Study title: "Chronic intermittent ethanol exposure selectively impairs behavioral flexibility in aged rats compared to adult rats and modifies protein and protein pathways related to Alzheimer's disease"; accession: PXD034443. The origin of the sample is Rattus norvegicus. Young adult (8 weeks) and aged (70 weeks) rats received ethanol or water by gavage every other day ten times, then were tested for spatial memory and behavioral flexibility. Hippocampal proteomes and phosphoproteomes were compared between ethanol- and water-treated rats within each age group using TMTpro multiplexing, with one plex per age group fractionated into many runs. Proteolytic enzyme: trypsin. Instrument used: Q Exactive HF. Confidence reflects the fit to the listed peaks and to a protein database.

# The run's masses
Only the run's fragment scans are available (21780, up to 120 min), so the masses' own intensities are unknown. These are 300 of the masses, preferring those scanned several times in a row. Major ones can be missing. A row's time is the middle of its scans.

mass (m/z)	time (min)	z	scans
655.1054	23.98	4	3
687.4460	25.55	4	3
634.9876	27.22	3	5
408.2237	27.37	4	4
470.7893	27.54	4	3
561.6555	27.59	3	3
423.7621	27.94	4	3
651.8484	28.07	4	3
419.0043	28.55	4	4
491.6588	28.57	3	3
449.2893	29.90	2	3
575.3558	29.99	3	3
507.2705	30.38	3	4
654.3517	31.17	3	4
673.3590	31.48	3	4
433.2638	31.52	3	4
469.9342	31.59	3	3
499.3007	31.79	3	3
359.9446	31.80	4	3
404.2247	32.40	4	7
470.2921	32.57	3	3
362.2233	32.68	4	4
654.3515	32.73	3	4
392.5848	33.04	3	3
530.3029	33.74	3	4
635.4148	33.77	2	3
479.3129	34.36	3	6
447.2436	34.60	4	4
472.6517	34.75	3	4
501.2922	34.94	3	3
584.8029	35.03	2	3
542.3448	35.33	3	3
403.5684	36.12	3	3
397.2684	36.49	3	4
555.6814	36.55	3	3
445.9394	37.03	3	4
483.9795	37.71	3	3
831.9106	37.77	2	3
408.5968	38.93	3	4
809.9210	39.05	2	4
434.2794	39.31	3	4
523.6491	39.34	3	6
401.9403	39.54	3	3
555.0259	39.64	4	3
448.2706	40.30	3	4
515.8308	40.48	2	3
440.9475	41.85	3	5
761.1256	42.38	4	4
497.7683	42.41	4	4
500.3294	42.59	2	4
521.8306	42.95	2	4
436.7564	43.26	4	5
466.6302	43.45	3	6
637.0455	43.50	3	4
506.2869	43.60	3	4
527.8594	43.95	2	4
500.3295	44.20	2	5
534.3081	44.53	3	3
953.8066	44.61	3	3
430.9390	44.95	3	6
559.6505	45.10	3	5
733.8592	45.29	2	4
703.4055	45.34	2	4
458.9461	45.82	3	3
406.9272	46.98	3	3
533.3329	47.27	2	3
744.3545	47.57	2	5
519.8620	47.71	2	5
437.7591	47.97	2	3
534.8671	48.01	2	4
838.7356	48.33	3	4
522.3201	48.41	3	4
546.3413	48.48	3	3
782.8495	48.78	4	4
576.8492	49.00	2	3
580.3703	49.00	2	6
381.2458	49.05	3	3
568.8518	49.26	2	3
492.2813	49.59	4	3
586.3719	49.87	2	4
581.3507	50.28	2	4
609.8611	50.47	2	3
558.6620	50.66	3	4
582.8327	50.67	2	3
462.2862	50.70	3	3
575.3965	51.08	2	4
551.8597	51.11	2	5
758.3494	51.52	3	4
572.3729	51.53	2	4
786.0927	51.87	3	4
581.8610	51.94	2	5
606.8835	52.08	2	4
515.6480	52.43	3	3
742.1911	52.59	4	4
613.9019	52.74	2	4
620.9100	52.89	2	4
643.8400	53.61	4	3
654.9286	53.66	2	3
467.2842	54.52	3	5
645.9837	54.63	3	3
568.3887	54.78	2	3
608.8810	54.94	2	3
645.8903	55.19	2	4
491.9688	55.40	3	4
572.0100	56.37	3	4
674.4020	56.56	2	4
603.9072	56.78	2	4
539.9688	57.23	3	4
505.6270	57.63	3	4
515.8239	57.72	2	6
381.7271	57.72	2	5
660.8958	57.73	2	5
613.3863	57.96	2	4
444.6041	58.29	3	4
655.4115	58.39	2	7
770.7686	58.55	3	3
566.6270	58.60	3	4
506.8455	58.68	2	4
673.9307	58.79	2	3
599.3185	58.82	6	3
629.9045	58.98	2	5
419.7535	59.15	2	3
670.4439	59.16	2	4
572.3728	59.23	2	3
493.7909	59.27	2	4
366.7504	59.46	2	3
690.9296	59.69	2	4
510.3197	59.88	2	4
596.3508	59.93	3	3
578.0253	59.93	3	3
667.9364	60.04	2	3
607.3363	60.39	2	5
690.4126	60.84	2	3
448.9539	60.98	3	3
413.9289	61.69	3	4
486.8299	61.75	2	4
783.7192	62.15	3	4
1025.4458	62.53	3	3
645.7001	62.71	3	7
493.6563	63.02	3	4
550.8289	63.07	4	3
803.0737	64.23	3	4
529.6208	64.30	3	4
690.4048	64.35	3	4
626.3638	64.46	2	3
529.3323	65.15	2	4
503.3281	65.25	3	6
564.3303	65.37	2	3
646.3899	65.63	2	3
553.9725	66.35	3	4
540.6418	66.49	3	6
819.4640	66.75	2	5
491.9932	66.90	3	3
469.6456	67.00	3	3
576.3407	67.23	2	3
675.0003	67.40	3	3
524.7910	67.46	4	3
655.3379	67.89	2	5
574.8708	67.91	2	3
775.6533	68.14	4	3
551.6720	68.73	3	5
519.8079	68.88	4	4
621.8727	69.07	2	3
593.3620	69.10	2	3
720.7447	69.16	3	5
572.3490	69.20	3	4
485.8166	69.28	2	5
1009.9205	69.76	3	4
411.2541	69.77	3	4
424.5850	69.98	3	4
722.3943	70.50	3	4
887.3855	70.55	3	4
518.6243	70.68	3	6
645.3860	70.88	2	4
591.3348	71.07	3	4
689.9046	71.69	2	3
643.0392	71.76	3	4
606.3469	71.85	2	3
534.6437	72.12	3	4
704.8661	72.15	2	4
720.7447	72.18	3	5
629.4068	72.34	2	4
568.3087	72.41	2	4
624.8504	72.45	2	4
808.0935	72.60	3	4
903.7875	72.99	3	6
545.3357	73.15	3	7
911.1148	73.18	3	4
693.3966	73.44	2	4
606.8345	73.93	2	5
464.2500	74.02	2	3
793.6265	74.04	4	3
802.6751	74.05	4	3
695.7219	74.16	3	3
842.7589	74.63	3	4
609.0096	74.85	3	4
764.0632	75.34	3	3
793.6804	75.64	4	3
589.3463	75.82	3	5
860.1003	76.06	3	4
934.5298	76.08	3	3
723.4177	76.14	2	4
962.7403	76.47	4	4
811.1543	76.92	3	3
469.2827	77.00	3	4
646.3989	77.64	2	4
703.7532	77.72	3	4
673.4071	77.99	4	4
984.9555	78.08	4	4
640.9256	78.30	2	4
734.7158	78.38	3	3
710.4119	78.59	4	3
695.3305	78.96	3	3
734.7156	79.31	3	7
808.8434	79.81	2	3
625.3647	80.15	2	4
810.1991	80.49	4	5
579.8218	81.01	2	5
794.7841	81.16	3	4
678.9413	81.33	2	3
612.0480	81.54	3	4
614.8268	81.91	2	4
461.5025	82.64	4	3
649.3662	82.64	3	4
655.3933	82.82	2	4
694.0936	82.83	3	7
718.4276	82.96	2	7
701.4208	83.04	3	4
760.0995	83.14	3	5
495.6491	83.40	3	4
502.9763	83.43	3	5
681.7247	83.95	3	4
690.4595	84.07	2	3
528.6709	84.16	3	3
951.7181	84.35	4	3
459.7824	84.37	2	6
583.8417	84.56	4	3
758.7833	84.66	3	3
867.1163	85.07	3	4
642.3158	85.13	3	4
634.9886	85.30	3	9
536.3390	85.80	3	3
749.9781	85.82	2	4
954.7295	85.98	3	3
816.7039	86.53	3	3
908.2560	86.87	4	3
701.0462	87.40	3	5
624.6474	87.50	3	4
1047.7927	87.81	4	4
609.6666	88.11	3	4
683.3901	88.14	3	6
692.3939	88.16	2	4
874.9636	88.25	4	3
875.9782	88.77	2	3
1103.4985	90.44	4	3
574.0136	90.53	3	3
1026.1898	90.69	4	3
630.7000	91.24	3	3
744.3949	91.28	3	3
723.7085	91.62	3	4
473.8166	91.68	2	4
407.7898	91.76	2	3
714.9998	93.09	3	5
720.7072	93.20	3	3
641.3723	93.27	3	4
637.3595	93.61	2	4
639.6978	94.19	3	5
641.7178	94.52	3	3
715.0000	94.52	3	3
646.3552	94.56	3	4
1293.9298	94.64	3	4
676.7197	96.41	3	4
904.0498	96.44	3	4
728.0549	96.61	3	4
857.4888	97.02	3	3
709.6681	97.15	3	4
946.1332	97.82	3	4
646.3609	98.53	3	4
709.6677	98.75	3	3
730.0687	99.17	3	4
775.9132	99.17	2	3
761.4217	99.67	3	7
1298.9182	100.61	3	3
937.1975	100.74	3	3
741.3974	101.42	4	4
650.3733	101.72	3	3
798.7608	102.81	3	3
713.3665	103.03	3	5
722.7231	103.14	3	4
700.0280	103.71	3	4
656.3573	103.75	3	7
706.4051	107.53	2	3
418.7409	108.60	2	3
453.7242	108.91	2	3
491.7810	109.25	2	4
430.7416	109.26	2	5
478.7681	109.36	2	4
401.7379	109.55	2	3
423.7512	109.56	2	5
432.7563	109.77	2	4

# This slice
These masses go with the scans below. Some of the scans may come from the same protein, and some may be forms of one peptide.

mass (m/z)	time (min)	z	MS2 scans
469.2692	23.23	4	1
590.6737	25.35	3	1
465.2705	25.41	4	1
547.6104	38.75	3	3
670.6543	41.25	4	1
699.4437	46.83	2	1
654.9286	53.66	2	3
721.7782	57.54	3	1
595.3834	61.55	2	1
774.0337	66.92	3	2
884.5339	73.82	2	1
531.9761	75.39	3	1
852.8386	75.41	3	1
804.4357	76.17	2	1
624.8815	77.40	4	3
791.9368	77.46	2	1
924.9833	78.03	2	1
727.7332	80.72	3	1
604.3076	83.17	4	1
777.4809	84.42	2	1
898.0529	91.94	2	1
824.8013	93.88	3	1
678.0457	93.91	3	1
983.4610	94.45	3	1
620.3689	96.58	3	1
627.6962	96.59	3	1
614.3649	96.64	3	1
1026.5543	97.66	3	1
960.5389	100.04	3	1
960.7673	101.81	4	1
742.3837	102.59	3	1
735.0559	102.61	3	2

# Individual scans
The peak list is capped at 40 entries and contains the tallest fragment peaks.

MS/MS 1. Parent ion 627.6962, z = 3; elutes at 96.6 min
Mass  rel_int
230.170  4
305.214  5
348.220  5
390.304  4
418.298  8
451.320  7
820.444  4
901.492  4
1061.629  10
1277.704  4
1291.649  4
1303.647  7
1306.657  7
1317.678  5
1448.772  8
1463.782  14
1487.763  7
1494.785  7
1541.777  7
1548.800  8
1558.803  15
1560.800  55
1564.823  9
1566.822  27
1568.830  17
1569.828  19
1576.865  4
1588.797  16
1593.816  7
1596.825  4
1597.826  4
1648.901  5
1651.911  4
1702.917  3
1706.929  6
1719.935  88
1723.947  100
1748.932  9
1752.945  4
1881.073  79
Annotated peaks: none made
Sequences that fit: none found

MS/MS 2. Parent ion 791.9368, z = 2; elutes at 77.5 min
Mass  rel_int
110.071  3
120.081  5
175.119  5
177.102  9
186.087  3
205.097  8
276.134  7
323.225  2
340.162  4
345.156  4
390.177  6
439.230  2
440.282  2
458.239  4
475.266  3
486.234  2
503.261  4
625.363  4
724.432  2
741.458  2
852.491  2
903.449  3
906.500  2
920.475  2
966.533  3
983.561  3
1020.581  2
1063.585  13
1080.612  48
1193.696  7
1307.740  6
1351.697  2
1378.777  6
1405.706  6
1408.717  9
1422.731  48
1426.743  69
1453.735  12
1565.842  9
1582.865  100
Annotated peaks: none made
Sequences that fit: no peptide assigned

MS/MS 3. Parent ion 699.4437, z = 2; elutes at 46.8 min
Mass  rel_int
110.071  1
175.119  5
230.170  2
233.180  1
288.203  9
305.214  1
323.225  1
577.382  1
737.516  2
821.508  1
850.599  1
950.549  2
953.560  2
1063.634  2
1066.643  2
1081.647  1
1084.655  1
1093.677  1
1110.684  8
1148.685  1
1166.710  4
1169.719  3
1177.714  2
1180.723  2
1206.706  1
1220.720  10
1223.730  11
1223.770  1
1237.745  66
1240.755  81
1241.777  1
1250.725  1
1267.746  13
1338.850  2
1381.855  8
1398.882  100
Annotated peaks: none made
Sequences that fit: no reliable match

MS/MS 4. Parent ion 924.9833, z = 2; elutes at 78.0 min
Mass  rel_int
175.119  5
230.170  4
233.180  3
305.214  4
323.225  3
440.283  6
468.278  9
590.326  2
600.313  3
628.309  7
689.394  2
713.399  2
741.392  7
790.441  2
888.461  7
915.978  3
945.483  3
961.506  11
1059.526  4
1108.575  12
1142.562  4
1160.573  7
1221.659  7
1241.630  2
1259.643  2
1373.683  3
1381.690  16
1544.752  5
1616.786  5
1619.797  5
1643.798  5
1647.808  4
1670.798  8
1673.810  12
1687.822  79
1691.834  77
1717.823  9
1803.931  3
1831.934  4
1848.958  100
Annotated peaks:
- y1, 175.12
- y5, 590.33
- y6, 689.39
- y7, 790.44
- y9, 961.51
- y10, 1108.58
- y11, 1221.66
- y12, 1381.69
- b1, 468.28
- b2, 628.31
- b3, 741.39
- b4, 888.46
- b5, 945.48
- b6, 1059.53
- b7, 1160.57
- b8, 1259.64
- b9, 1373.68
- b7-H2O, 1142.56
- b8-H2O, 1241.63
- a1, 440.28
- a2, 600.31
- a3, 713.40
- precursor-H2O^2+, 915.98
- precursor, 1848.96
- cleaved tag, 305.21
Sequences that fit:
- [TMTpro]-YC[Carbamidomethyl]LFGNTVNLTSR 99%
Protein: Guanylate cyclase soluble subunit beta-1 (Gucy1b1, P20595)

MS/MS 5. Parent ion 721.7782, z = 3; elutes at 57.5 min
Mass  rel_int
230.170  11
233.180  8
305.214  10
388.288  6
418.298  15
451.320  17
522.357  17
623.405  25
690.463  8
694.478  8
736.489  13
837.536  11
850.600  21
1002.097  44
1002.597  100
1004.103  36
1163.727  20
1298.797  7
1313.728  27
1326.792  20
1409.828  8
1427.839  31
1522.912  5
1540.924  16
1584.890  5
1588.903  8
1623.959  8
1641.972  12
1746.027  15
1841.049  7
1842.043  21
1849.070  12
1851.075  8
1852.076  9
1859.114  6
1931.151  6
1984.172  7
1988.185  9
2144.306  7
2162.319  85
Annotated peaks:
- y1, 451.32
- y2, 522.36
- y3, 623.41
- y4, 736.49
- y5, 837.54
- y9, 1313.73
- y10, 1746.03
- b1, 418.30
- b2, 850.60
- b5, 1163.73
- b6, 1326.79
- b7, 1427.84
- b8, 1540.92
- b9, 1641.97
- b7-H2O, 1409.83
- b8-H2O, 1522.91
- b9-H2O, 1623.96
- a6, 1298.80
- cleaved tag, 305.21
Sequences that fit:
- [TMTpro]-IK[TMTpro]PSEYTLTAK[TMTpro] 99%
Protein: Choline transporter-like protein 1 (Slc44a1, Q8VII6)

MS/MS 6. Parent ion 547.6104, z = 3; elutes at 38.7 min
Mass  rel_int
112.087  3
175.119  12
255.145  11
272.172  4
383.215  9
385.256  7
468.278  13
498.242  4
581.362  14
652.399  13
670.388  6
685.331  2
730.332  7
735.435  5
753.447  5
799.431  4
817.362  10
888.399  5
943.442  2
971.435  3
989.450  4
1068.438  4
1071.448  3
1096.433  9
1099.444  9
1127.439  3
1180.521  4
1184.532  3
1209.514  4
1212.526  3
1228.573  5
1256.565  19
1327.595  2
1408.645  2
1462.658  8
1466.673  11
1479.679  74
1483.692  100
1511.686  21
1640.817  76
Annotated peaks: none made
Sequences that fit: no reliable match
A peptide near this m/z would explain some peaks: [TMTpro]-YLATASTMDHAR, charge 3, m/z 547.62; its peaks: y1 175.12, y3 383.22, y4 498.24, b2 581.36, b3 652.40, y6 730.33, b4 753.45, y7 817.36, y8 888.40, y9 989.45

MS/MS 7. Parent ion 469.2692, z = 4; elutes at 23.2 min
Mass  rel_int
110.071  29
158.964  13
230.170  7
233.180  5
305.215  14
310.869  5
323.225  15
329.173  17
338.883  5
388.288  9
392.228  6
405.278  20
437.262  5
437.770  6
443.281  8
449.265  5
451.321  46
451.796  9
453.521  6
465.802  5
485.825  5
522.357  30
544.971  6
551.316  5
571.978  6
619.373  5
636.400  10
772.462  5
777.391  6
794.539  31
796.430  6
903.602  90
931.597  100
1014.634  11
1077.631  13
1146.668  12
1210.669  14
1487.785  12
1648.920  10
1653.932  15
Annotated peaks:
- y1, 451.32
- y2, 522.36
- y3, 636.40
- y4, 796.43
- b2, 794.54
- b3, 931.60
- y3-NH3, 619.37
- b4-CH4SO, 1014.63
- a3, 903.60
- imm. H, 110.07
- cleaved tag, 305.22
Sequences that fit:
- [TMTpro]-K[TMTpro]GHM[Oxidation]C[Carbamidomethyl]NAK[TMTpro] 99%
Protein: Tubulin gamma complex component 3 (Tubgcp3, A0A8I6GLP6)

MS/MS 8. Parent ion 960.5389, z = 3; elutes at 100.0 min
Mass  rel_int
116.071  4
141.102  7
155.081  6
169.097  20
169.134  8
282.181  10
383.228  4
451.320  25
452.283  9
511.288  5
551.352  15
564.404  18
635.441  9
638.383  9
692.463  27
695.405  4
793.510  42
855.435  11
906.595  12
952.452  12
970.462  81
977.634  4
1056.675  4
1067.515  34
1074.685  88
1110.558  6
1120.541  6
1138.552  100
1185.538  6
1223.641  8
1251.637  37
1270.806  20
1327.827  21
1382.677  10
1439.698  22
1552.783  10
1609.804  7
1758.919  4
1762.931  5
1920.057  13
Annotated peaks:
- y1, 451.32
- y2, 564.40
- y3, 635.44
- y4, 692.46
- y5, 793.51
- y6, 906.60
- y7, 977.63
- y8, 1074.69
- y10, 1270.81
- y11, 1327.83
- b1, 452.28
- b2, 551.35
- b3, 638.38
- b4, 695.41
- b5, 855.44
- b6, 970.46
- b7, 1067.52
- b8, 1138.55
- b9, 1251.64
- b10, 1382.68
- b11, 1439.70
- b12, 1552.78
- b13, 1609.80
- y8-H2O, 1056.68
- b6-H2O, 952.45
- b8-H2O, 1120.54
- a8, 1110.56
- a9, 1223.64
- int(PA-CO), 141.10
- int(GP), 155.08
- int(PA), 169.10
- int(PAI), 282.18
- int(PAIT), 383.23
- int(PAITGA), 511.29
Sequences that fit:
- [TMTpro]-FVSGC[Carbamidomethyl]DPAIMGIGPVPAITGALK[TMTpro] 99%
Protein: 3-ketoacyl-CoA thiolase, mitochondrial (Acaa2, P13437)

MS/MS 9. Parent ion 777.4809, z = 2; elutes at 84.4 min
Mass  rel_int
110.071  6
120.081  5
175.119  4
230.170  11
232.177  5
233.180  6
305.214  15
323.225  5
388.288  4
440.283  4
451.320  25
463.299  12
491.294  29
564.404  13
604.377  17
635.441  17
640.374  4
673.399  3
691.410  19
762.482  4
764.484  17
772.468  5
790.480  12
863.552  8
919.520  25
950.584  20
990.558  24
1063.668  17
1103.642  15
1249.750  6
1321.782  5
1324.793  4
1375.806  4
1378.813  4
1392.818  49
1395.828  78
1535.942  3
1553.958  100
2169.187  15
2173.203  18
Annotated peaks:
- y1, 451.32
- y2, 564.40
- y3, 635.44
- y4, 764.48
- y5, 863.55
- y6, 950.58
- y7, 1063.67
- b1, 491.29
- b2, 604.38
- b3, 691.41
- b4, 790.48
- b5, 919.52
- b6, 990.56
- b7, 1103.64
- b3-H2O, 673.40
- b4-H2O, 772.47
- a1, 463.30
- a4, 762.48
- precursor, 1553.96
- cleaved tag, 305.21
Sequences that fit:
- [TMTpro]-WLSVEALK[TMTpro] 99%
Protein: MICOS complex subunit Mic60 (Immt, Q3KR86)

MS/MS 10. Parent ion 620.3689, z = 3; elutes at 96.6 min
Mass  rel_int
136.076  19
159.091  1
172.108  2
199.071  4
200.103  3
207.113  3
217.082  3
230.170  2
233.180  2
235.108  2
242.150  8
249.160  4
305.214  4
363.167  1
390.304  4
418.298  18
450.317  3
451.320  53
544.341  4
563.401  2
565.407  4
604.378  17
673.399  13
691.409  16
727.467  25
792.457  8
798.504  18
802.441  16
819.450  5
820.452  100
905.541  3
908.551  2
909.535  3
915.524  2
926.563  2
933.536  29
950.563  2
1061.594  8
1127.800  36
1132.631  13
Annotated peaks:
- y1, 451.32
- y3, 727.47
- y4, 798.50
- y5, 926.56
- b1, 418.30
- b2, 604.38
- b3, 691.41
- b4, 820.45
- b5, 933.54
- b6, 1061.59
- b7, 1132.63
- y5-NH3, 909.54
- b3-H2O, 673.40
- b4-H2O, 802.44
- b5-H2O, 915.52
- a1, 390.30
- a4, 792.46
- a5, 905.54
- int(QA-CO), 172.11
- int(SE-H2O), 199.07
- int(QA), 200.10
- int(AY-CO), 207.11
- int(SE), 217.08
- int(AY), 235.11
- int(LQ), 242.15
- int(QAY), 363.17
- imm. Y, 136.08
- imm. W, 159.09
- cleaved tag, 305.21
Sequences that fit:
- [TMTpro]-IWSELQAYIK[TMTpro] 99%
Protein: Adenylyl cyclase-associated protein 2 (Cap2, P52481)

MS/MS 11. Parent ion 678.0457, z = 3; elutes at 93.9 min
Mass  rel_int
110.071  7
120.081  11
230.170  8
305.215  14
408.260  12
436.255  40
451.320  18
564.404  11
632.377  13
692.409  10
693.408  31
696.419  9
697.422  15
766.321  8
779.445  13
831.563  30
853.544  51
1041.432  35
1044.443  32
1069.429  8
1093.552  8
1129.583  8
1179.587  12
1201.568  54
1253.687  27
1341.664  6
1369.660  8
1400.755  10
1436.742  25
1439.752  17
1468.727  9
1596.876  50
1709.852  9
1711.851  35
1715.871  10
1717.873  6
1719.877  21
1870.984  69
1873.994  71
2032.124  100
Annotated peaks:
- y1, 451.32
- y2, 564.40
- y5, 831.56
- y9, 1253.69
- y10, 1400.76
- y12, 1596.88
- b1, 436.26
- b3, 632.38
- b4, 779.45
- b8, 1201.57
- b10, 1369.66
- b11, 1468.73
- a1, 408.26
- a10, 1341.66
- precursor, 2032.12
- imm. F, 120.08
- cleaved tag, 305.22
Sequences that fit:
- [TMTpro]-MPVFPGMDPAVLK[TMTpro] and a sodium ion in place of a proton (+21.982 Da), position not fixed by the fragments 90%
Protein: KIAA1671 homolog (Kiaa1671, A0A0G2JZ88)

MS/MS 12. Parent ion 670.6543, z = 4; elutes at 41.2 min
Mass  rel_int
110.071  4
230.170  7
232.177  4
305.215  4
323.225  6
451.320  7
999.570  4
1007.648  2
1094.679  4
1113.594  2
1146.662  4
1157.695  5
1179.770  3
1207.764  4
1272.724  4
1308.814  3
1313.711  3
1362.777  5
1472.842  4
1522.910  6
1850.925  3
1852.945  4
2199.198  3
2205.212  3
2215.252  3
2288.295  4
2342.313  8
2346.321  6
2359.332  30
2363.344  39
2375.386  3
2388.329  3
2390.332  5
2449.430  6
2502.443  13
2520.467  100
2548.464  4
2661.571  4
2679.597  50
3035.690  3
Annotated peaks:
- y1, 451.32
- y4, 1157.70
- y5, 1272.72
- y7, 1472.84
- b4, 1007.65
- b5, 1094.68
- b6, 1207.76
- b7, 1308.81
- b9, 1522.91
- a6, 1179.77
- precursor, 2679.60
- cleaved tag, 305.22
Sequences that fit:
- [TMTpro]-GK[TMTpro]VNSITVDNC[Carbamidomethyl]K[TMTpro]K[TMTpro] 90%
Protein: Adenylyl cyclase-associated protein 2 (Cap2, P52481)

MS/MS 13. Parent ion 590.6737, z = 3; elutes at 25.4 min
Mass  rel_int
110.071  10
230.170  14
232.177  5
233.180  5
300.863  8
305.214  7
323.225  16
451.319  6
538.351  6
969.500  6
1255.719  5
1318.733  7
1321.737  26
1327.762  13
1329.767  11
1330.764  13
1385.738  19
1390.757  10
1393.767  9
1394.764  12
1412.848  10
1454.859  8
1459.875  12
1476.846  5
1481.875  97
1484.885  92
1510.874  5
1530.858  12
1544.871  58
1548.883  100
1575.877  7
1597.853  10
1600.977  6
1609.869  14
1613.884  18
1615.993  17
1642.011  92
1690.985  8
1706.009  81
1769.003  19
Annotated peaks:
- y1, 451.32
- y2, 538.35
- y7-CH4SO, 969.50
- cleaved tag, 305.21
Sequences that fit:
- [TMTpro]-K[TMTpro]GSGM[Oxidation]M[Oxidation]SK[TMTpro] 90%
Protein: Calretinin (Calb2, P47728)

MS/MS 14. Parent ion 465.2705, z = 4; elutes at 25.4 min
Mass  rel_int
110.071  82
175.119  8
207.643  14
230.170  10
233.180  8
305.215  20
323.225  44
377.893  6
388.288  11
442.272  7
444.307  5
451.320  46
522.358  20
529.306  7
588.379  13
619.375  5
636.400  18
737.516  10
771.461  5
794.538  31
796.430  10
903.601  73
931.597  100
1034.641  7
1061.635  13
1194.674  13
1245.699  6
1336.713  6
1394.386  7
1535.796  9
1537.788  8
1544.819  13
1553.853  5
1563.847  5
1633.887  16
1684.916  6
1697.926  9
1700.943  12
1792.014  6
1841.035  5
Against scan 7, the neutral mass is about 15.99 Da lighter. The peaks in common include scan 7's b2, b3, y1, y2, y3 and y4.
Annotated peaks:
- y1, 451.32
- y2, 522.36
- y3, 636.40
- y4, 796.43
- b1, 737.52
- b2, 794.54
- b3, 931.60
- b6, 1336.71
- y3-NH3, 619.38
- a3, 903.60
- imm. H, 110.07
- cleaved tag, 305.22
Sequences that fit:
- [TMTpro]-K[TMTpro]GHMC[Carbamidomethyl]NAK[TMTpro] 99%
Protein: Tubulin gamma complex component 3 (Tubgcp3, A0A8I6GLP6)

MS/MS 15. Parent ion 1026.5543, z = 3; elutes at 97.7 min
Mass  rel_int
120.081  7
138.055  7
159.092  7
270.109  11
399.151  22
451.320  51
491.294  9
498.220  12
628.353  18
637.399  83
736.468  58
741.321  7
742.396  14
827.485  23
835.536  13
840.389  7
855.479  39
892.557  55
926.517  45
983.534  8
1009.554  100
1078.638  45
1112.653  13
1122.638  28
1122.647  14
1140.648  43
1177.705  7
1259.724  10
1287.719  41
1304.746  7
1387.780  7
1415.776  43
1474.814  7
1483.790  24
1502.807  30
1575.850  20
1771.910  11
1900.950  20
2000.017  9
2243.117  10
Annotated peaks:
- y1, 451.32
- y2, 637.40
- y3, 736.47
- y4, 835.54
- y5, 892.56
- y6, 1078.64
- y7, 1177.71
- y11, 1575.85
- b1, 491.29
- b2, 628.35
- b4, 742.40
- b5, 855.48
- b6, 926.52
- b8, 1140.65
- b9, 1287.72
- b10, 1415.78
- b11, 1502.81
- b14, 1771.91
- b15, 1900.95
- b16, 2000.02
- b18, 2243.12
- b7-H2O, 1009.55
- b8-H2O, 1122.64
- a5, 827.49
- a8, 1112.65
- a9, 1259.72
- a10, 1387.78
- a11, 1474.81
- int(PGD), 270.11
- int(PGDE), 399.15
- int(PGDEV), 498.22
- imm. F, 120.08
- imm. W, 159.09
Sequences that fit:
- [TMTpro]-WHGGIATIFQSPGDEVWGVVWK[TMTpro] 99%
Protein: gamma-glutamylcyclotransferase (Ggct, D3ZPV8)

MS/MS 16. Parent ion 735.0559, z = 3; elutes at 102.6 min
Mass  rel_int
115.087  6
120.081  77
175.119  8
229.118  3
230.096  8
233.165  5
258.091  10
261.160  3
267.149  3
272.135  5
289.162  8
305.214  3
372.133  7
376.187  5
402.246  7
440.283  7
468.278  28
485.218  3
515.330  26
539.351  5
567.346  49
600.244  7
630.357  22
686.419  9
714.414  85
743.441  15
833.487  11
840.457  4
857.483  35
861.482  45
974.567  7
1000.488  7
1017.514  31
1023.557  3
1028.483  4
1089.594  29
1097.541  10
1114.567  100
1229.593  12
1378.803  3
Annotated peaks:
- y1, 175.12
- y2, 289.16
- y3, 402.25
- y4, 515.33
- y5, 630.36
- y6, 743.44
- y7, 857.48
- y8, 1017.51
- y9, 1114.57
- y10, 1229.59
- b1, 468.28
- b2, 567.35
- b3, 714.41
- b4, 861.48
- b5, 974.57
- b6, 1089.59
- y2-NH3, 272.14
- y7-NH3, 840.46
- y8-NH3, 1000.49
- y9-NH3, 1097.54
- a1, 440.28
- a2, 539.35
- a3, 686.42
- a4, 833.49
- int(LD), 229.12
- int(PC[Carbamidomethyl]-CO), 230.10
- int(FL-CO), 233.17
- int(PC[Carbamidomethyl]), 258.09
- int(FL), 261.16
- int(PC[Carbamidomethyl]N), 372.13
- int(FLD), 376.19
- int(PC[Carbamidomethyl]NL), 485.22
- int(PC[Carbamidomethyl]NLD), 600.24
- imm. F, 120.08
- cleaved tag, 305.21
Sequences that fit:
- [TMTpro]-YVFFLDPC[Carbamidomethyl]NLDLINR 99%
Protein: Choline transporter-like protein 1 (Slc44a1, Q8VII6)

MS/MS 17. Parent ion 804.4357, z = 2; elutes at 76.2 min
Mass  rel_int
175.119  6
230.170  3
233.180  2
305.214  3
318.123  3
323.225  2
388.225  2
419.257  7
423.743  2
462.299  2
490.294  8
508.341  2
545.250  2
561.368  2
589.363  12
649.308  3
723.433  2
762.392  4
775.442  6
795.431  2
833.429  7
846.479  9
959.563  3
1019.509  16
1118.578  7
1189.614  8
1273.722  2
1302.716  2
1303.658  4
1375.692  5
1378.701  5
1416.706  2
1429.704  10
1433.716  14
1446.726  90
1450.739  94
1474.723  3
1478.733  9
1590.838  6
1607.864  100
Annotated peaks:
- y1, 175.12
- y5, 649.31
- y6, 762.39
- y7, 833.43
- y8, 1019.51
- y9, 1118.58
- y10, 1189.61
- b1, 419.26
- b2, 490.29
- b3, 589.36
- b4, 775.44
- b5, 846.48
- b6, 959.56
- b9, 1273.72
- y2-NH3, 318.12
- y4-NH3, 545.25
- a2, 462.30
- a3, 561.37
- precursor-H2O^2+, 795.43
- precursor, 1607.86
- cleaved tag, 305.21
Sequences that fit:
- [TMTpro]-NAVWALSNLC[Carbamidomethyl]R 99%
Protein: Importin subunit alpha-5 (Kpna1, P83953) (or a close relative)

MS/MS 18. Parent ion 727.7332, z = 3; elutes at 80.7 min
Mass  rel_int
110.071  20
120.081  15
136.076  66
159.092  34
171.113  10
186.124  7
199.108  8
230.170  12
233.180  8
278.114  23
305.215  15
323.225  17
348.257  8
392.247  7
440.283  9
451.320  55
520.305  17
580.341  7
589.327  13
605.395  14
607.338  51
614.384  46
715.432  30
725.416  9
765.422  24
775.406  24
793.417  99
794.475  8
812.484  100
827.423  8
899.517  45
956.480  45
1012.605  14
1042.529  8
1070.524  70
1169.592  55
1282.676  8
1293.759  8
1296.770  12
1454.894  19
Annotated peaks:
- y1, 451.32
- y2, 614.38
- y3, 715.43
- y4, 812.48
- y5, 899.52
- y6, 1012.61
- b1, 392.25
- b2, 520.31
- b3, 607.34
- b4, 793.42
- b5, 956.48
- b6, 1070.52
- b7, 1169.59
- b8, 1282.68
- y4-H2O, 794.48
- b3-H2O, 589.33
- b4-H2O, 775.41
- a4, 765.42
- a6, 1042.53
- int(PT-CO), 171.11
- int(PT), 199.11
- int(YN), 278.11
- imm. Y, 136.08
- imm. W, 159.09
- cleaved tag, 305.22
Sequences that fit:
- [TMTpro]-SQSWYNVLSPTYK[TMTpro] 99%
Protein: GRAM domain containing 1B (Gramd1b, A0ABK0LIC7)

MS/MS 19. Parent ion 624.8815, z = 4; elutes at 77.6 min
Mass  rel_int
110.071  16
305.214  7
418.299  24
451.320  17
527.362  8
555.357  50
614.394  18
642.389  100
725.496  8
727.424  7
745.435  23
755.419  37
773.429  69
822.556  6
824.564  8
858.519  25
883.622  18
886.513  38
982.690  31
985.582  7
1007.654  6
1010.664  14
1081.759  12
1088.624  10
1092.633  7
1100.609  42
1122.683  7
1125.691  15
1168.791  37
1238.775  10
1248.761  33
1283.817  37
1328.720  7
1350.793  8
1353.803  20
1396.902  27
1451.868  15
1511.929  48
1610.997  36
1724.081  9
Annotated peaks:
- y1, 451.32
- y2, 883.62
- y3, 982.69
- y4, 1081.76
- y5, 1168.79
- y6, 1283.82
- y7, 1396.90
- y8, 1511.93
- y9, 1611.00
- y10, 1724.08
- b1, 418.30
- b2, 555.36
- b3, 642.39
- b4, 773.43
- b5, 886.51
- b6, 985.58
- b7, 1100.61
- b9, 1328.72
- b4-H2O, 755.42
- a2, 527.36
- a3, 614.39
- a4, 745.44
- a5, 858.52
- precursor^2+, 1248.76
- imm. H, 110.07
- cleaved tag, 305.21
Sequences that fit:
- [TMTpro]-LHSMIVDLDSVVK[TMTpro]K[TMTpro] 99%
Protein: MICOS complex subunit Mic60 (Immt, Q3KR86)

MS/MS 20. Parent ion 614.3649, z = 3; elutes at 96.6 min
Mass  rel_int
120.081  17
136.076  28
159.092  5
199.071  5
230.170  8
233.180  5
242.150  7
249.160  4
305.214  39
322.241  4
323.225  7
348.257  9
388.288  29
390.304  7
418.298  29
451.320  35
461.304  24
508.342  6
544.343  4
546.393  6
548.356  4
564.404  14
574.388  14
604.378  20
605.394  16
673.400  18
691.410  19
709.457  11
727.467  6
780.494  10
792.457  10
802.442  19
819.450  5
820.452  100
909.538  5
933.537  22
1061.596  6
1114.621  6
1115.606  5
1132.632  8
Annotated peaks: none made
Sequences that fit: no confident match

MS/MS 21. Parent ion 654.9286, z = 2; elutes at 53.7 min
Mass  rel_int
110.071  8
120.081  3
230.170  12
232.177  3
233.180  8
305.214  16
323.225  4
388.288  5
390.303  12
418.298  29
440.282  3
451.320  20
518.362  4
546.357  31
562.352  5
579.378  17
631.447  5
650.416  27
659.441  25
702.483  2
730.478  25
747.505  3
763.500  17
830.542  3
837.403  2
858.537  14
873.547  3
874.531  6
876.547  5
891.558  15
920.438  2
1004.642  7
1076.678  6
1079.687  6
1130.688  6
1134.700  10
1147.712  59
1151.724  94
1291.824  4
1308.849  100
Annotated peaks:
- y1, 451.32
- y2, 579.38
- y3, 650.42
- y4, 763.50
- b3, 546.36
- b4, 659.44
- b5, 730.48
- b6, 858.54
- y2-NH3, 562.35
- a3, 518.36
- a4, 631.45
- a5, 702.48
- a6, 830.54
- precursor, 1308.85
- cleaved tag, 305.21
Sequences that fit:
- [TMTpro]-VAALAQK[TMTpro] 25%
- [TMTpro]-VAAALQK[TMTpro] 10%

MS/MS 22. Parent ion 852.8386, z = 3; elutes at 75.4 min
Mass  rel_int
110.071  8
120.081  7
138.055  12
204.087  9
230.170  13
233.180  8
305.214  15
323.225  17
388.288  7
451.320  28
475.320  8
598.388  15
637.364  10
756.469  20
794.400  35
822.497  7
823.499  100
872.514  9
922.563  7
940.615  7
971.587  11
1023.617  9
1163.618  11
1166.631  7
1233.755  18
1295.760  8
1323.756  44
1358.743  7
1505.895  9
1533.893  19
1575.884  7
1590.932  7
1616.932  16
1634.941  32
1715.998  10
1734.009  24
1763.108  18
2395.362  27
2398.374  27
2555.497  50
Annotated peaks:
- y1, 451.32
- y2, 598.39
- y4, 823.50
- y5, 922.56
- y6, 1023.62
- y8, 1233.76
- y10, 1763.11
- b4, 794.40
- b6, 1323.76
- b8, 1533.89
- b9, 1634.94
- b10, 1734.01
- b9-H2O, 1616.93
- b10-H2O, 1716.00
- a3, 637.36
- a6, 1295.76
- a8, 1505.90
- int(PK[TMTpro]PITV), 940.62
- imm. F, 120.08
- cleaved tag, 305.21
Sequences that fit:
- [TMTpro]-SSWEPK[TMTpro]PITVPQFK[TMTpro] 99%
Protein: DOP1 leucine zipper like protein B (Dop1b, A0ABK0LFK5)

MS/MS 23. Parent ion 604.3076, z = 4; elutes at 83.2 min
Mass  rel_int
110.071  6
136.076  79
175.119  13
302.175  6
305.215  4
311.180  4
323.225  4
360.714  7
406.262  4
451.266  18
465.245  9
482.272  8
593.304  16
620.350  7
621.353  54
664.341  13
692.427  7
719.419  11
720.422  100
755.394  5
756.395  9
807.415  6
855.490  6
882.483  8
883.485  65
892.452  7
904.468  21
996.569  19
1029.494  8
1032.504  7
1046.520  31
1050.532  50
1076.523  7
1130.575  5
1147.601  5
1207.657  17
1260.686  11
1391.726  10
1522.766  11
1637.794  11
Annotated peaks:
- y1, 175.12
- y7, 807.42
- y8, 904.47
- y10, 1147.60
- y11, 1260.69
- y12, 1391.73
- y13, 1522.77
- y14, 1637.79
- b1, 465.25
- b2, 593.30
- b3, 664.34
- b5, 892.45
- y10-NH3, 1130.58
- cleaved tag, 305.22
Sequences that fit:
- [TMTpro]-C[Carbamidomethyl]QALDMMISRPPGFSPFR 99%
Protein: T-kininogen 2 (P08932) (or a close relative)

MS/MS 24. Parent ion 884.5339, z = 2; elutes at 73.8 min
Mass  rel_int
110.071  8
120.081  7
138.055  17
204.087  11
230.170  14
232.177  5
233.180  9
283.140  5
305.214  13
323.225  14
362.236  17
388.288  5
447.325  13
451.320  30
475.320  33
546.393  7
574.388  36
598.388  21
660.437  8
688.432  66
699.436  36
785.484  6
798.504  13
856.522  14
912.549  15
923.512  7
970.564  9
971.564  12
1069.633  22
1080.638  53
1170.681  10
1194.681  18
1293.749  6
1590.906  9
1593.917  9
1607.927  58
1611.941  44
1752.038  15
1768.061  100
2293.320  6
Annotated peaks:
- y1, 451.32
- y2, 598.39
- y3, 699.44
- y4, 798.50
- y5, 912.55
- y7, 1080.64
- y8, 1194.68
- y9, 1293.75
- b1, 362.24
- b2, 475.32
- b3, 574.39
- b4, 688.43
- b5, 785.48
- b6, 856.52
- b7, 970.56
- b8, 1069.63
- b9, 1170.68
- a2, 447.33
- a3, 546.39
- a4, 660.44
- precursor, 1768.06
- int(NPA), 283.14
- imm. F, 120.08
- cleaved tag, 305.21
Sequences that fit:
- [TMTpro]-GLVNPANVTFK[TMTpro] 99%
Protein: Acyl-protein thioesterase 1 (Lypla1, P70470)

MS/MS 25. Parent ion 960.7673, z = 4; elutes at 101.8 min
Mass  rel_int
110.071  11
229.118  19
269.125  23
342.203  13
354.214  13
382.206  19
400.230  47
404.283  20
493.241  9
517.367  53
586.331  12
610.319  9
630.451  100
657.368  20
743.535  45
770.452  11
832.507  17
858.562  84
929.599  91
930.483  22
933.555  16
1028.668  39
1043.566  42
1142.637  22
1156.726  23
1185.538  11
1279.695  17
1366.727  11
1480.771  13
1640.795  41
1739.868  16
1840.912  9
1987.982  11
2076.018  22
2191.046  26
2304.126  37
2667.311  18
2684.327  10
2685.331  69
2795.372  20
Annotated peaks:
- y4, 400.23
- y6, 586.33
- y7, 657.37
- y8, 770.45
- y9, 930.48
- y10, 1043.57
- y11, 1142.64
- y12, 1279.70
- y13, 1366.73
- y14, 1480.77
- y15, 1640.80
- y16, 1739.87
- y17, 1840.91
- y18, 1987.98
- y25, 2684.33
- b1, 404.28
- b2, 517.37
- b3, 630.45
- b4, 743.54
- b5, 858.56
- b6, 929.60
- b7, 1028.67
- b8, 1156.73
- y25-NH3, 2667.31
- y26-NH3, 2795.37
- int(ID), 229.12
- int(PGN), 269.13
- int(IID), 342.20
- int(VQPG), 382.21
- int(PGNILD), 610.32
- imm. H, 110.07
Sequences that fit:
- [TMTpro]-VIIIDAVQPGNILDSFTVC[Carbamidomethyl]NSHVLC[Carbamidomethyl]IASVPGAR 99%
Protein: C-Jun-amino-terminal kinase-interacting protein 4 (Spag9, A0A0G2K6E8)

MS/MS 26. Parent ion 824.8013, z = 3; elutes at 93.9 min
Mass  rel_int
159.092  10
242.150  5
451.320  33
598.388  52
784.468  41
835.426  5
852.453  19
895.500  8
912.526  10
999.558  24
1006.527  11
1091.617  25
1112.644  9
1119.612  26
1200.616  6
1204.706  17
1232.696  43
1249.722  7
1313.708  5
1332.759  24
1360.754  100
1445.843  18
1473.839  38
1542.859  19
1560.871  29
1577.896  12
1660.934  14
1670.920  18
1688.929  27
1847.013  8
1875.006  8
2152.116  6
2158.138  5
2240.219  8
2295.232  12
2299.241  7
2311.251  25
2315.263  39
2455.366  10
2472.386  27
Annotated peaks:
- y1, 451.32
- y2, 598.39
- y3, 784.47
- y4, 912.53
- y5, 999.56
- y6, 1112.64
- b4, 852.45
- b6, 1006.53
- b7, 1119.61
- b8, 1232.70
- b9, 1360.75
- b10, 1473.84
- b11, 1560.87
- b12, 1688.93
- b13, 1875.01
- y4-NH3, 895.50
- b4-NH3, 835.43
- b11-H2O, 1542.86
- b12-H2O, 1670.92
- a7, 1091.62
- a8, 1204.71
- a9, 1332.76
- a10, 1445.84
- a12, 1660.93
- a13, 1847.01
- precursor, 2472.39
- int(LQ), 242.15
- imm. W, 159.09
Sequences that fit:
- [TMTpro]-DRFEPGILQLSQWFK[TMTpro] 99%
Protein: Prostaglandin reductase 2 (Ptgr2, Q5BK81)

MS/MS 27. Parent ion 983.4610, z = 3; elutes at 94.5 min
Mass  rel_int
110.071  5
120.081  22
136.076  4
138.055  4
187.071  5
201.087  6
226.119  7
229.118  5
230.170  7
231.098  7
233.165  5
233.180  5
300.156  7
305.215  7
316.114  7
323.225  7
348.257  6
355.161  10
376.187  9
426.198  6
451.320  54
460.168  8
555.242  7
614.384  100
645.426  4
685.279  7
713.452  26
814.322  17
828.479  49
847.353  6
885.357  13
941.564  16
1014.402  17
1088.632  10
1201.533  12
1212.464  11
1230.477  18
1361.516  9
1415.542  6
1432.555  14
Annotated peaks:
- y1, 451.32
- y2, 614.38
- y3, 713.45
- y4, 828.48
- y5, 941.56
- y6, 1088.63
- b2, 231.10
- b4, 460.17
- b6, 685.28
- b7, 814.32
- b8, 885.36
- b9, 1014.40
- b11, 1230.48
- b12, 1361.52
- b13, 1432.56
- b11-H2O, 1212.46
- int(DA), 187.07
- int(EA), 201.09
- int(PQ), 226.12
- int(LD), 229.12
- int(ALD), 300.16
- int(DAE), 316.11
- int(PQE), 355.16
- int(FLD), 376.19
- int(PQEA), 426.20
- int(PQEAE), 555.24
- imm. F, 120.08
- imm. Y, 136.08
- cleaved tag, 305.22
Sequences that fit:
- TENDPQEAESEMALDAEFLDVYK[TMTpro] 99%
Protein: Rab-like protein 6 (Rabl6, A6JT87)

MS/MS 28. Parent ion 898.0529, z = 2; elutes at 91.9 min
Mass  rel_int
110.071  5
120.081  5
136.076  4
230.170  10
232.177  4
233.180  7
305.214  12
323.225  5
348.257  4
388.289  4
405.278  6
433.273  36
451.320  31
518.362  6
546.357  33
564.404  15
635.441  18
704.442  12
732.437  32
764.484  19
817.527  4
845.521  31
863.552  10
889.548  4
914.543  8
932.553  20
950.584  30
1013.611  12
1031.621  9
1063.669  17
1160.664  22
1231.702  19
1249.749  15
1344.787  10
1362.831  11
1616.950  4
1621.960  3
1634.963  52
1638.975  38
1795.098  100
Against scan 9, this peptide measures about 241.14 Da heavier. The peaks in common include that scan's y1, y2, y3, y4, y5, y6 and y7. Shifted by that mass: scan 9's b1 to 732.44 (b3 here), b2 to 845.52 (b4 here), b3 to 932.55 (b5 here), b4 to 1031.62 (b6 here), b5 to 1160.66 (b7 here).
Annotated peaks:
- y1, 451.32
- y2, 564.40
- y3, 635.44
- y4, 764.48
- y5, 863.55
- y6, 950.58
- y7, 1063.67
- y8, 1249.75
- y9, 1362.83
- b1, 433.27
- b2, 546.36
- b3, 732.44
- b4, 845.52
- b5, 932.55
- b6, 1031.62
- b7, 1160.66
- b8, 1231.70
- b9, 1344.79
- b5-H2O, 914.54
- b6-H2O, 1013.61
- a1, 405.28
- a2, 518.36
- a3, 704.44
- a4, 817.53
- precursor, 1795.10
- cleaved tag, 305.21
Sequences that fit:
- [TMTpro]-QLWLSVEALK[TMTpro] 99%
Protein: MICOS complex subunit Mic60 (Immt, Q3KR86)

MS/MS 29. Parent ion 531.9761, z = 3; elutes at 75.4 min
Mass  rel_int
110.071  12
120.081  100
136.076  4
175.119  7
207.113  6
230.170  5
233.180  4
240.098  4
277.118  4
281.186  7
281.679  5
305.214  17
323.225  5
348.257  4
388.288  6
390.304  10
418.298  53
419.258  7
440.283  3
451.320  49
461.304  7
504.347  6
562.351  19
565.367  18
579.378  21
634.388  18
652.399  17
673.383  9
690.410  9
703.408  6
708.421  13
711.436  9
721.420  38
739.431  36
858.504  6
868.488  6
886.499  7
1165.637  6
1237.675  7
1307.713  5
Annotated peaks:
- y1, 451.32
- y2, 579.38
- y3, 708.42
- b1, 418.30
- b2, 565.37
- b3, 652.40
- b4, 739.43
- b5, 886.50
- y2-NH3, 562.35
- y2-NH3^2+, 281.68
- y3-H2O, 690.41
- b3-H2O, 634.39
- b4-H2O, 721.42
- b5-H2O, 868.49
- a1, 390.30
- a4, 711.44
- a5, 858.50
- int(FE), 277.12
- imm. F, 120.08
- cleaved tag, 305.21
Sequences that fit:
- [TMTpro]-LFSSFEQK[TMTpro] 99%
Protein: DOP1 leucine zipper like protein B (Dop1b, A0ABK0LFK5)

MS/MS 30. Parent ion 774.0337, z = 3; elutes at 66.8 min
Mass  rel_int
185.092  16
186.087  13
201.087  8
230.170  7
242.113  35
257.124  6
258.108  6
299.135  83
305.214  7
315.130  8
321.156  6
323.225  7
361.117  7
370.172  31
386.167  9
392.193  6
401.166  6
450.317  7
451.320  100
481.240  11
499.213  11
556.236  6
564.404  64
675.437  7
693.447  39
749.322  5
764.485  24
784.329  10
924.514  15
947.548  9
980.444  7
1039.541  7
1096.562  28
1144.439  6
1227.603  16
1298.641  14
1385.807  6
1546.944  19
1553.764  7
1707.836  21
Annotated peaks:
- y1, 451.32
- y2, 564.40
- y3, 693.45
- y4, 764.49
- y5, 924.51
- y6, 1039.54
- y7, 1096.56
- y8, 1227.60
- y9, 1298.64
- y12, 1553.76
- y14, 1707.84
- b2, 185.09
- b3, 242.11
- b4, 299.14
- b5, 370.17
- b6, 499.21
- b7, 556.24
- y3-H2O, 675.44
- b10-H2O, 749.32
- int(AGG), 186.09
- int(AE), 201.09
- int(AGGA), 257.12
- int(GAE), 258.11
- int(GGAE), 315.13
- int(C[Carbamidomethyl]AE), 361.12
- int(PGPSAA), 481.24
- cleaved tag, 305.21
Sequences that fit:
- [Acetyl]-AAGGAEGGPGPSAAMGDC[Carbamidomethyl]AEIK[TMTpro] 99%
Protein: DM1 locus, WD repeat containing (Dmwd, F1M3D2)

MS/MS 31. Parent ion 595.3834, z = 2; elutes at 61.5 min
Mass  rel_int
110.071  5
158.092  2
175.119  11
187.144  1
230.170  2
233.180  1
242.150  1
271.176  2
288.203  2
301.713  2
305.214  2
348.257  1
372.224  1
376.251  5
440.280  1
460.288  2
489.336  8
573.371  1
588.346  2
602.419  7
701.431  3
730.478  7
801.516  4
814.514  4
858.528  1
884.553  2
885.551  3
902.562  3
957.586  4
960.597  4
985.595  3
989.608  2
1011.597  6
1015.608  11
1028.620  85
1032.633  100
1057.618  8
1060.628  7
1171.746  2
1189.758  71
Annotated peaks:
- y1, 175.12
- y2, 288.20
- y4, 460.29
- y5, 588.35
- y6, 701.43
- y7, 814.51
- b1, 376.25
- b2, 489.34
- b3, 602.42
- b4, 730.48
- b5, 801.52
- b6, 902.56
- y1-NH3, 158.09
- y2-NH3, 271.18
- y3-NH3, 372.22
- b6-H2O, 884.55
- a1, 348.26
- precursor, 1189.76
- cleaved tag, 305.21
Sequences that fit:
- [TMTpro]-AILQATLR 99%
Protein: Aminoacyl tRNA synthetase complex-interacting multifunctional protein 1 (Aimp1, Q4G079)

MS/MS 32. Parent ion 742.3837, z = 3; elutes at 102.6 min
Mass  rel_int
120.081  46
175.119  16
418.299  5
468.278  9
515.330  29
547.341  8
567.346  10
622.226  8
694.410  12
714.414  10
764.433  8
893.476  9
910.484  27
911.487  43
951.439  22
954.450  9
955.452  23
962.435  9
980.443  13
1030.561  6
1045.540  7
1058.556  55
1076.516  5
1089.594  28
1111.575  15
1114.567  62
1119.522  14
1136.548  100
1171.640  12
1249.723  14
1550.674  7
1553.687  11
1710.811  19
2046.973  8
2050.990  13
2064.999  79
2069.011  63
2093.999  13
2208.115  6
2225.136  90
Annotated peaks:
- y1, 175.12
- y4, 515.33
- y9, 1114.57
- b1, 468.28
- b2, 567.35
- b3, 714.41
- b6, 1111.58
- b11, 1710.81
- precursor, 2225.14
- imm. F, 120.08
Sequences that fit:
- [TMTpro]-YVFFLDPC[Carbamidomethyl]NLDLINR, carrying a sodium ion in place of a proton (+21.982 Da) at an undetermined site 40%
Protein: Choline transporter-like protein 1 (Slc44a1, Q8VII6), if the peptide is right

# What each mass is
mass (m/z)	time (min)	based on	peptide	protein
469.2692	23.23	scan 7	[TMTpro]-K[TMTpro]GHM[Oxidation]C[Carbamidomethyl]NAK[TMTpro]	Tubgcp3
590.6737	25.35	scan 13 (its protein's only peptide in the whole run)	[TMTpro]-K[TMTpro]GSGM[Oxidation]M[Oxidation]SK[TMTpro]	Calb2 (rests on one peptide)
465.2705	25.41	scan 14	[TMTpro]-K[TMTpro]GHMC[Carbamidomethyl]NAK[TMTpro]	Tubgcp3
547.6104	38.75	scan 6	not assigned	-
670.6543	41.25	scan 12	[TMTpro]-GK[TMTpro]VNSITVDNC[Carbamidomethyl]K[TMTpro]K[TMTpro]	Cap2
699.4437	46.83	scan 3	not assigned	-
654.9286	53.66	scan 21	[TMTpro]-VAALAQK[TMTpro] (only a guess)	-
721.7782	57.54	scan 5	[TMTpro]-IK[TMTpro]PSEYTLTAK[TMTpro]	Slc44a1
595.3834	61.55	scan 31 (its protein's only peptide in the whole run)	[TMTpro]-AILQATLR	Aimp1 (rests on one peptide)
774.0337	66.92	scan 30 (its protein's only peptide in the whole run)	[Acetyl]-AAGGAEGGPGPSAAMGDC[Carbamidomethyl]AEIK[TMTpro]	Dmwd (rests on one peptide)
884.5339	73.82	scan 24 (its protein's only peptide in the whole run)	[TMTpro]-GLVNPANVTFK[TMTpro]	Lypla1 (rests on one peptide)
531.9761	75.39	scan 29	[TMTpro]-LFSSFEQK[TMTpro]	Dop1b
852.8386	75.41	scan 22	[TMTpro]-SSWEPK[TMTpro]PITVPQFK[TMTpro]	Dop1b
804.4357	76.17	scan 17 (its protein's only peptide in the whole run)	[TMTpro]-NAVWALSNLC[Carbamidomethyl]R	Kpna1 (or a close relative) (rests on one peptide)
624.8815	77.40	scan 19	[TMTpro]-LHSMIVDLDSVVK[TMTpro]K[TMTpro]	Immt
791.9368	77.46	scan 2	not assigned	-
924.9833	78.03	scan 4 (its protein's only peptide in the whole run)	[TMTpro]-YC[Carbamidomethyl]LFGNTVNLTSR	Gucy1b1 (rests on one peptide)
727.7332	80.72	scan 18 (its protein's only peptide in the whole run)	[TMTpro]-SQSWYNVLSPTYK[TMTpro]	Gramd1b (rests on one peptide)
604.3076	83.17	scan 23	[TMTpro]-C[Carbamidomethyl]QALDMMISRPPGFSPFR	T-kininogen 2 (P08932) (or a close relative)
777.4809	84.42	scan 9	[TMTpro]-WLSVEALK[TMTpro]	Immt
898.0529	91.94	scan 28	[TMTpro]-QLWLSVEALK[TMTpro]	Immt
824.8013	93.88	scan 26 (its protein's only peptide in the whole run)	[TMTpro]-DRFEPGILQLSQWFK[TMTpro]	Ptgr2 (rests on one peptide)
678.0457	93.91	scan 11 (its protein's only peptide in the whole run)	[TMTpro]-MPVFPGMDPAVLK[TMTpro], carrying a sodium ion in place of a proton (+21.982 Da) at an undetermined site	KIAA1671 homolog (A0A0G2JZ88) (rests on one peptide)
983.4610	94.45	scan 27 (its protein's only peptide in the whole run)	TENDPQEAESEMALDAEFLDVYK[TMTpro]	Rabl6 (rests on one peptide)
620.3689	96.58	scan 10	[TMTpro]-IWSELQAYIK[TMTpro]	Cap2
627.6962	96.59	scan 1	not assigned	-
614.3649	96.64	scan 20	not assigned	-
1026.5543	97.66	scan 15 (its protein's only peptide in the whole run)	[TMTpro]-WHGGIATIFQSPGDEVWGVVWK[TMTpro]	Ggct (rests on one peptide)
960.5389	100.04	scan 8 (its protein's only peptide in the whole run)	[TMTpro]-FVSGC[Carbamidomethyl]DPAIMGIGPVPAITGALK[TMTpro]	Acaa2 (rests on one peptide)
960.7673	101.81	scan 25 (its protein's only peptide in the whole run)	[TMTpro]-VIIIDAVQPGNILDSFTVC[Carbamidomethyl]NSHVLC[Carbamidomethyl]IASVPGAR	Spag9 (rests on one peptide)
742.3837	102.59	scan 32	[TMTpro]-YVFFLDPC[Carbamidomethyl]NLDLINR plus a sodium ion in place of a proton (+21.982 Da), site not determined (only a guess)	Slc44a1, if the peptide is right
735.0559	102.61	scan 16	[TMTpro]-YVFFLDPC[Carbamidomethyl]NLDLINR	Slc44a1

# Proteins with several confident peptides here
- Scans 5 and 16: 2 peptides of Choline transporter-like protein 1 (Slc44a1, Q8VII6). These scans cover residues 90-104 and 143-153 of its 656 residues. Scan 32 may belong here too.
- Scans 9, 19 and 28: 3 peptides of MICOS complex subunit Mic60 (Immt, Q3KR86). These scans cover residues 283-296 and 520-529 of its 609 residues.
- Scans 10 and 12: 2 peptides of Adenylyl cyclase-associated protein 2 (Cap2, P52481). These scans cover residues 192-201 and 368-380 of its 477 residues.
- Scans 22 and 29: 2 peptides of DOP1 leucine zipper like protein B (Dop1b, A0ABK0LFK5). These scans cover residues 677-690 and 2028-2035 of its 2306 residues.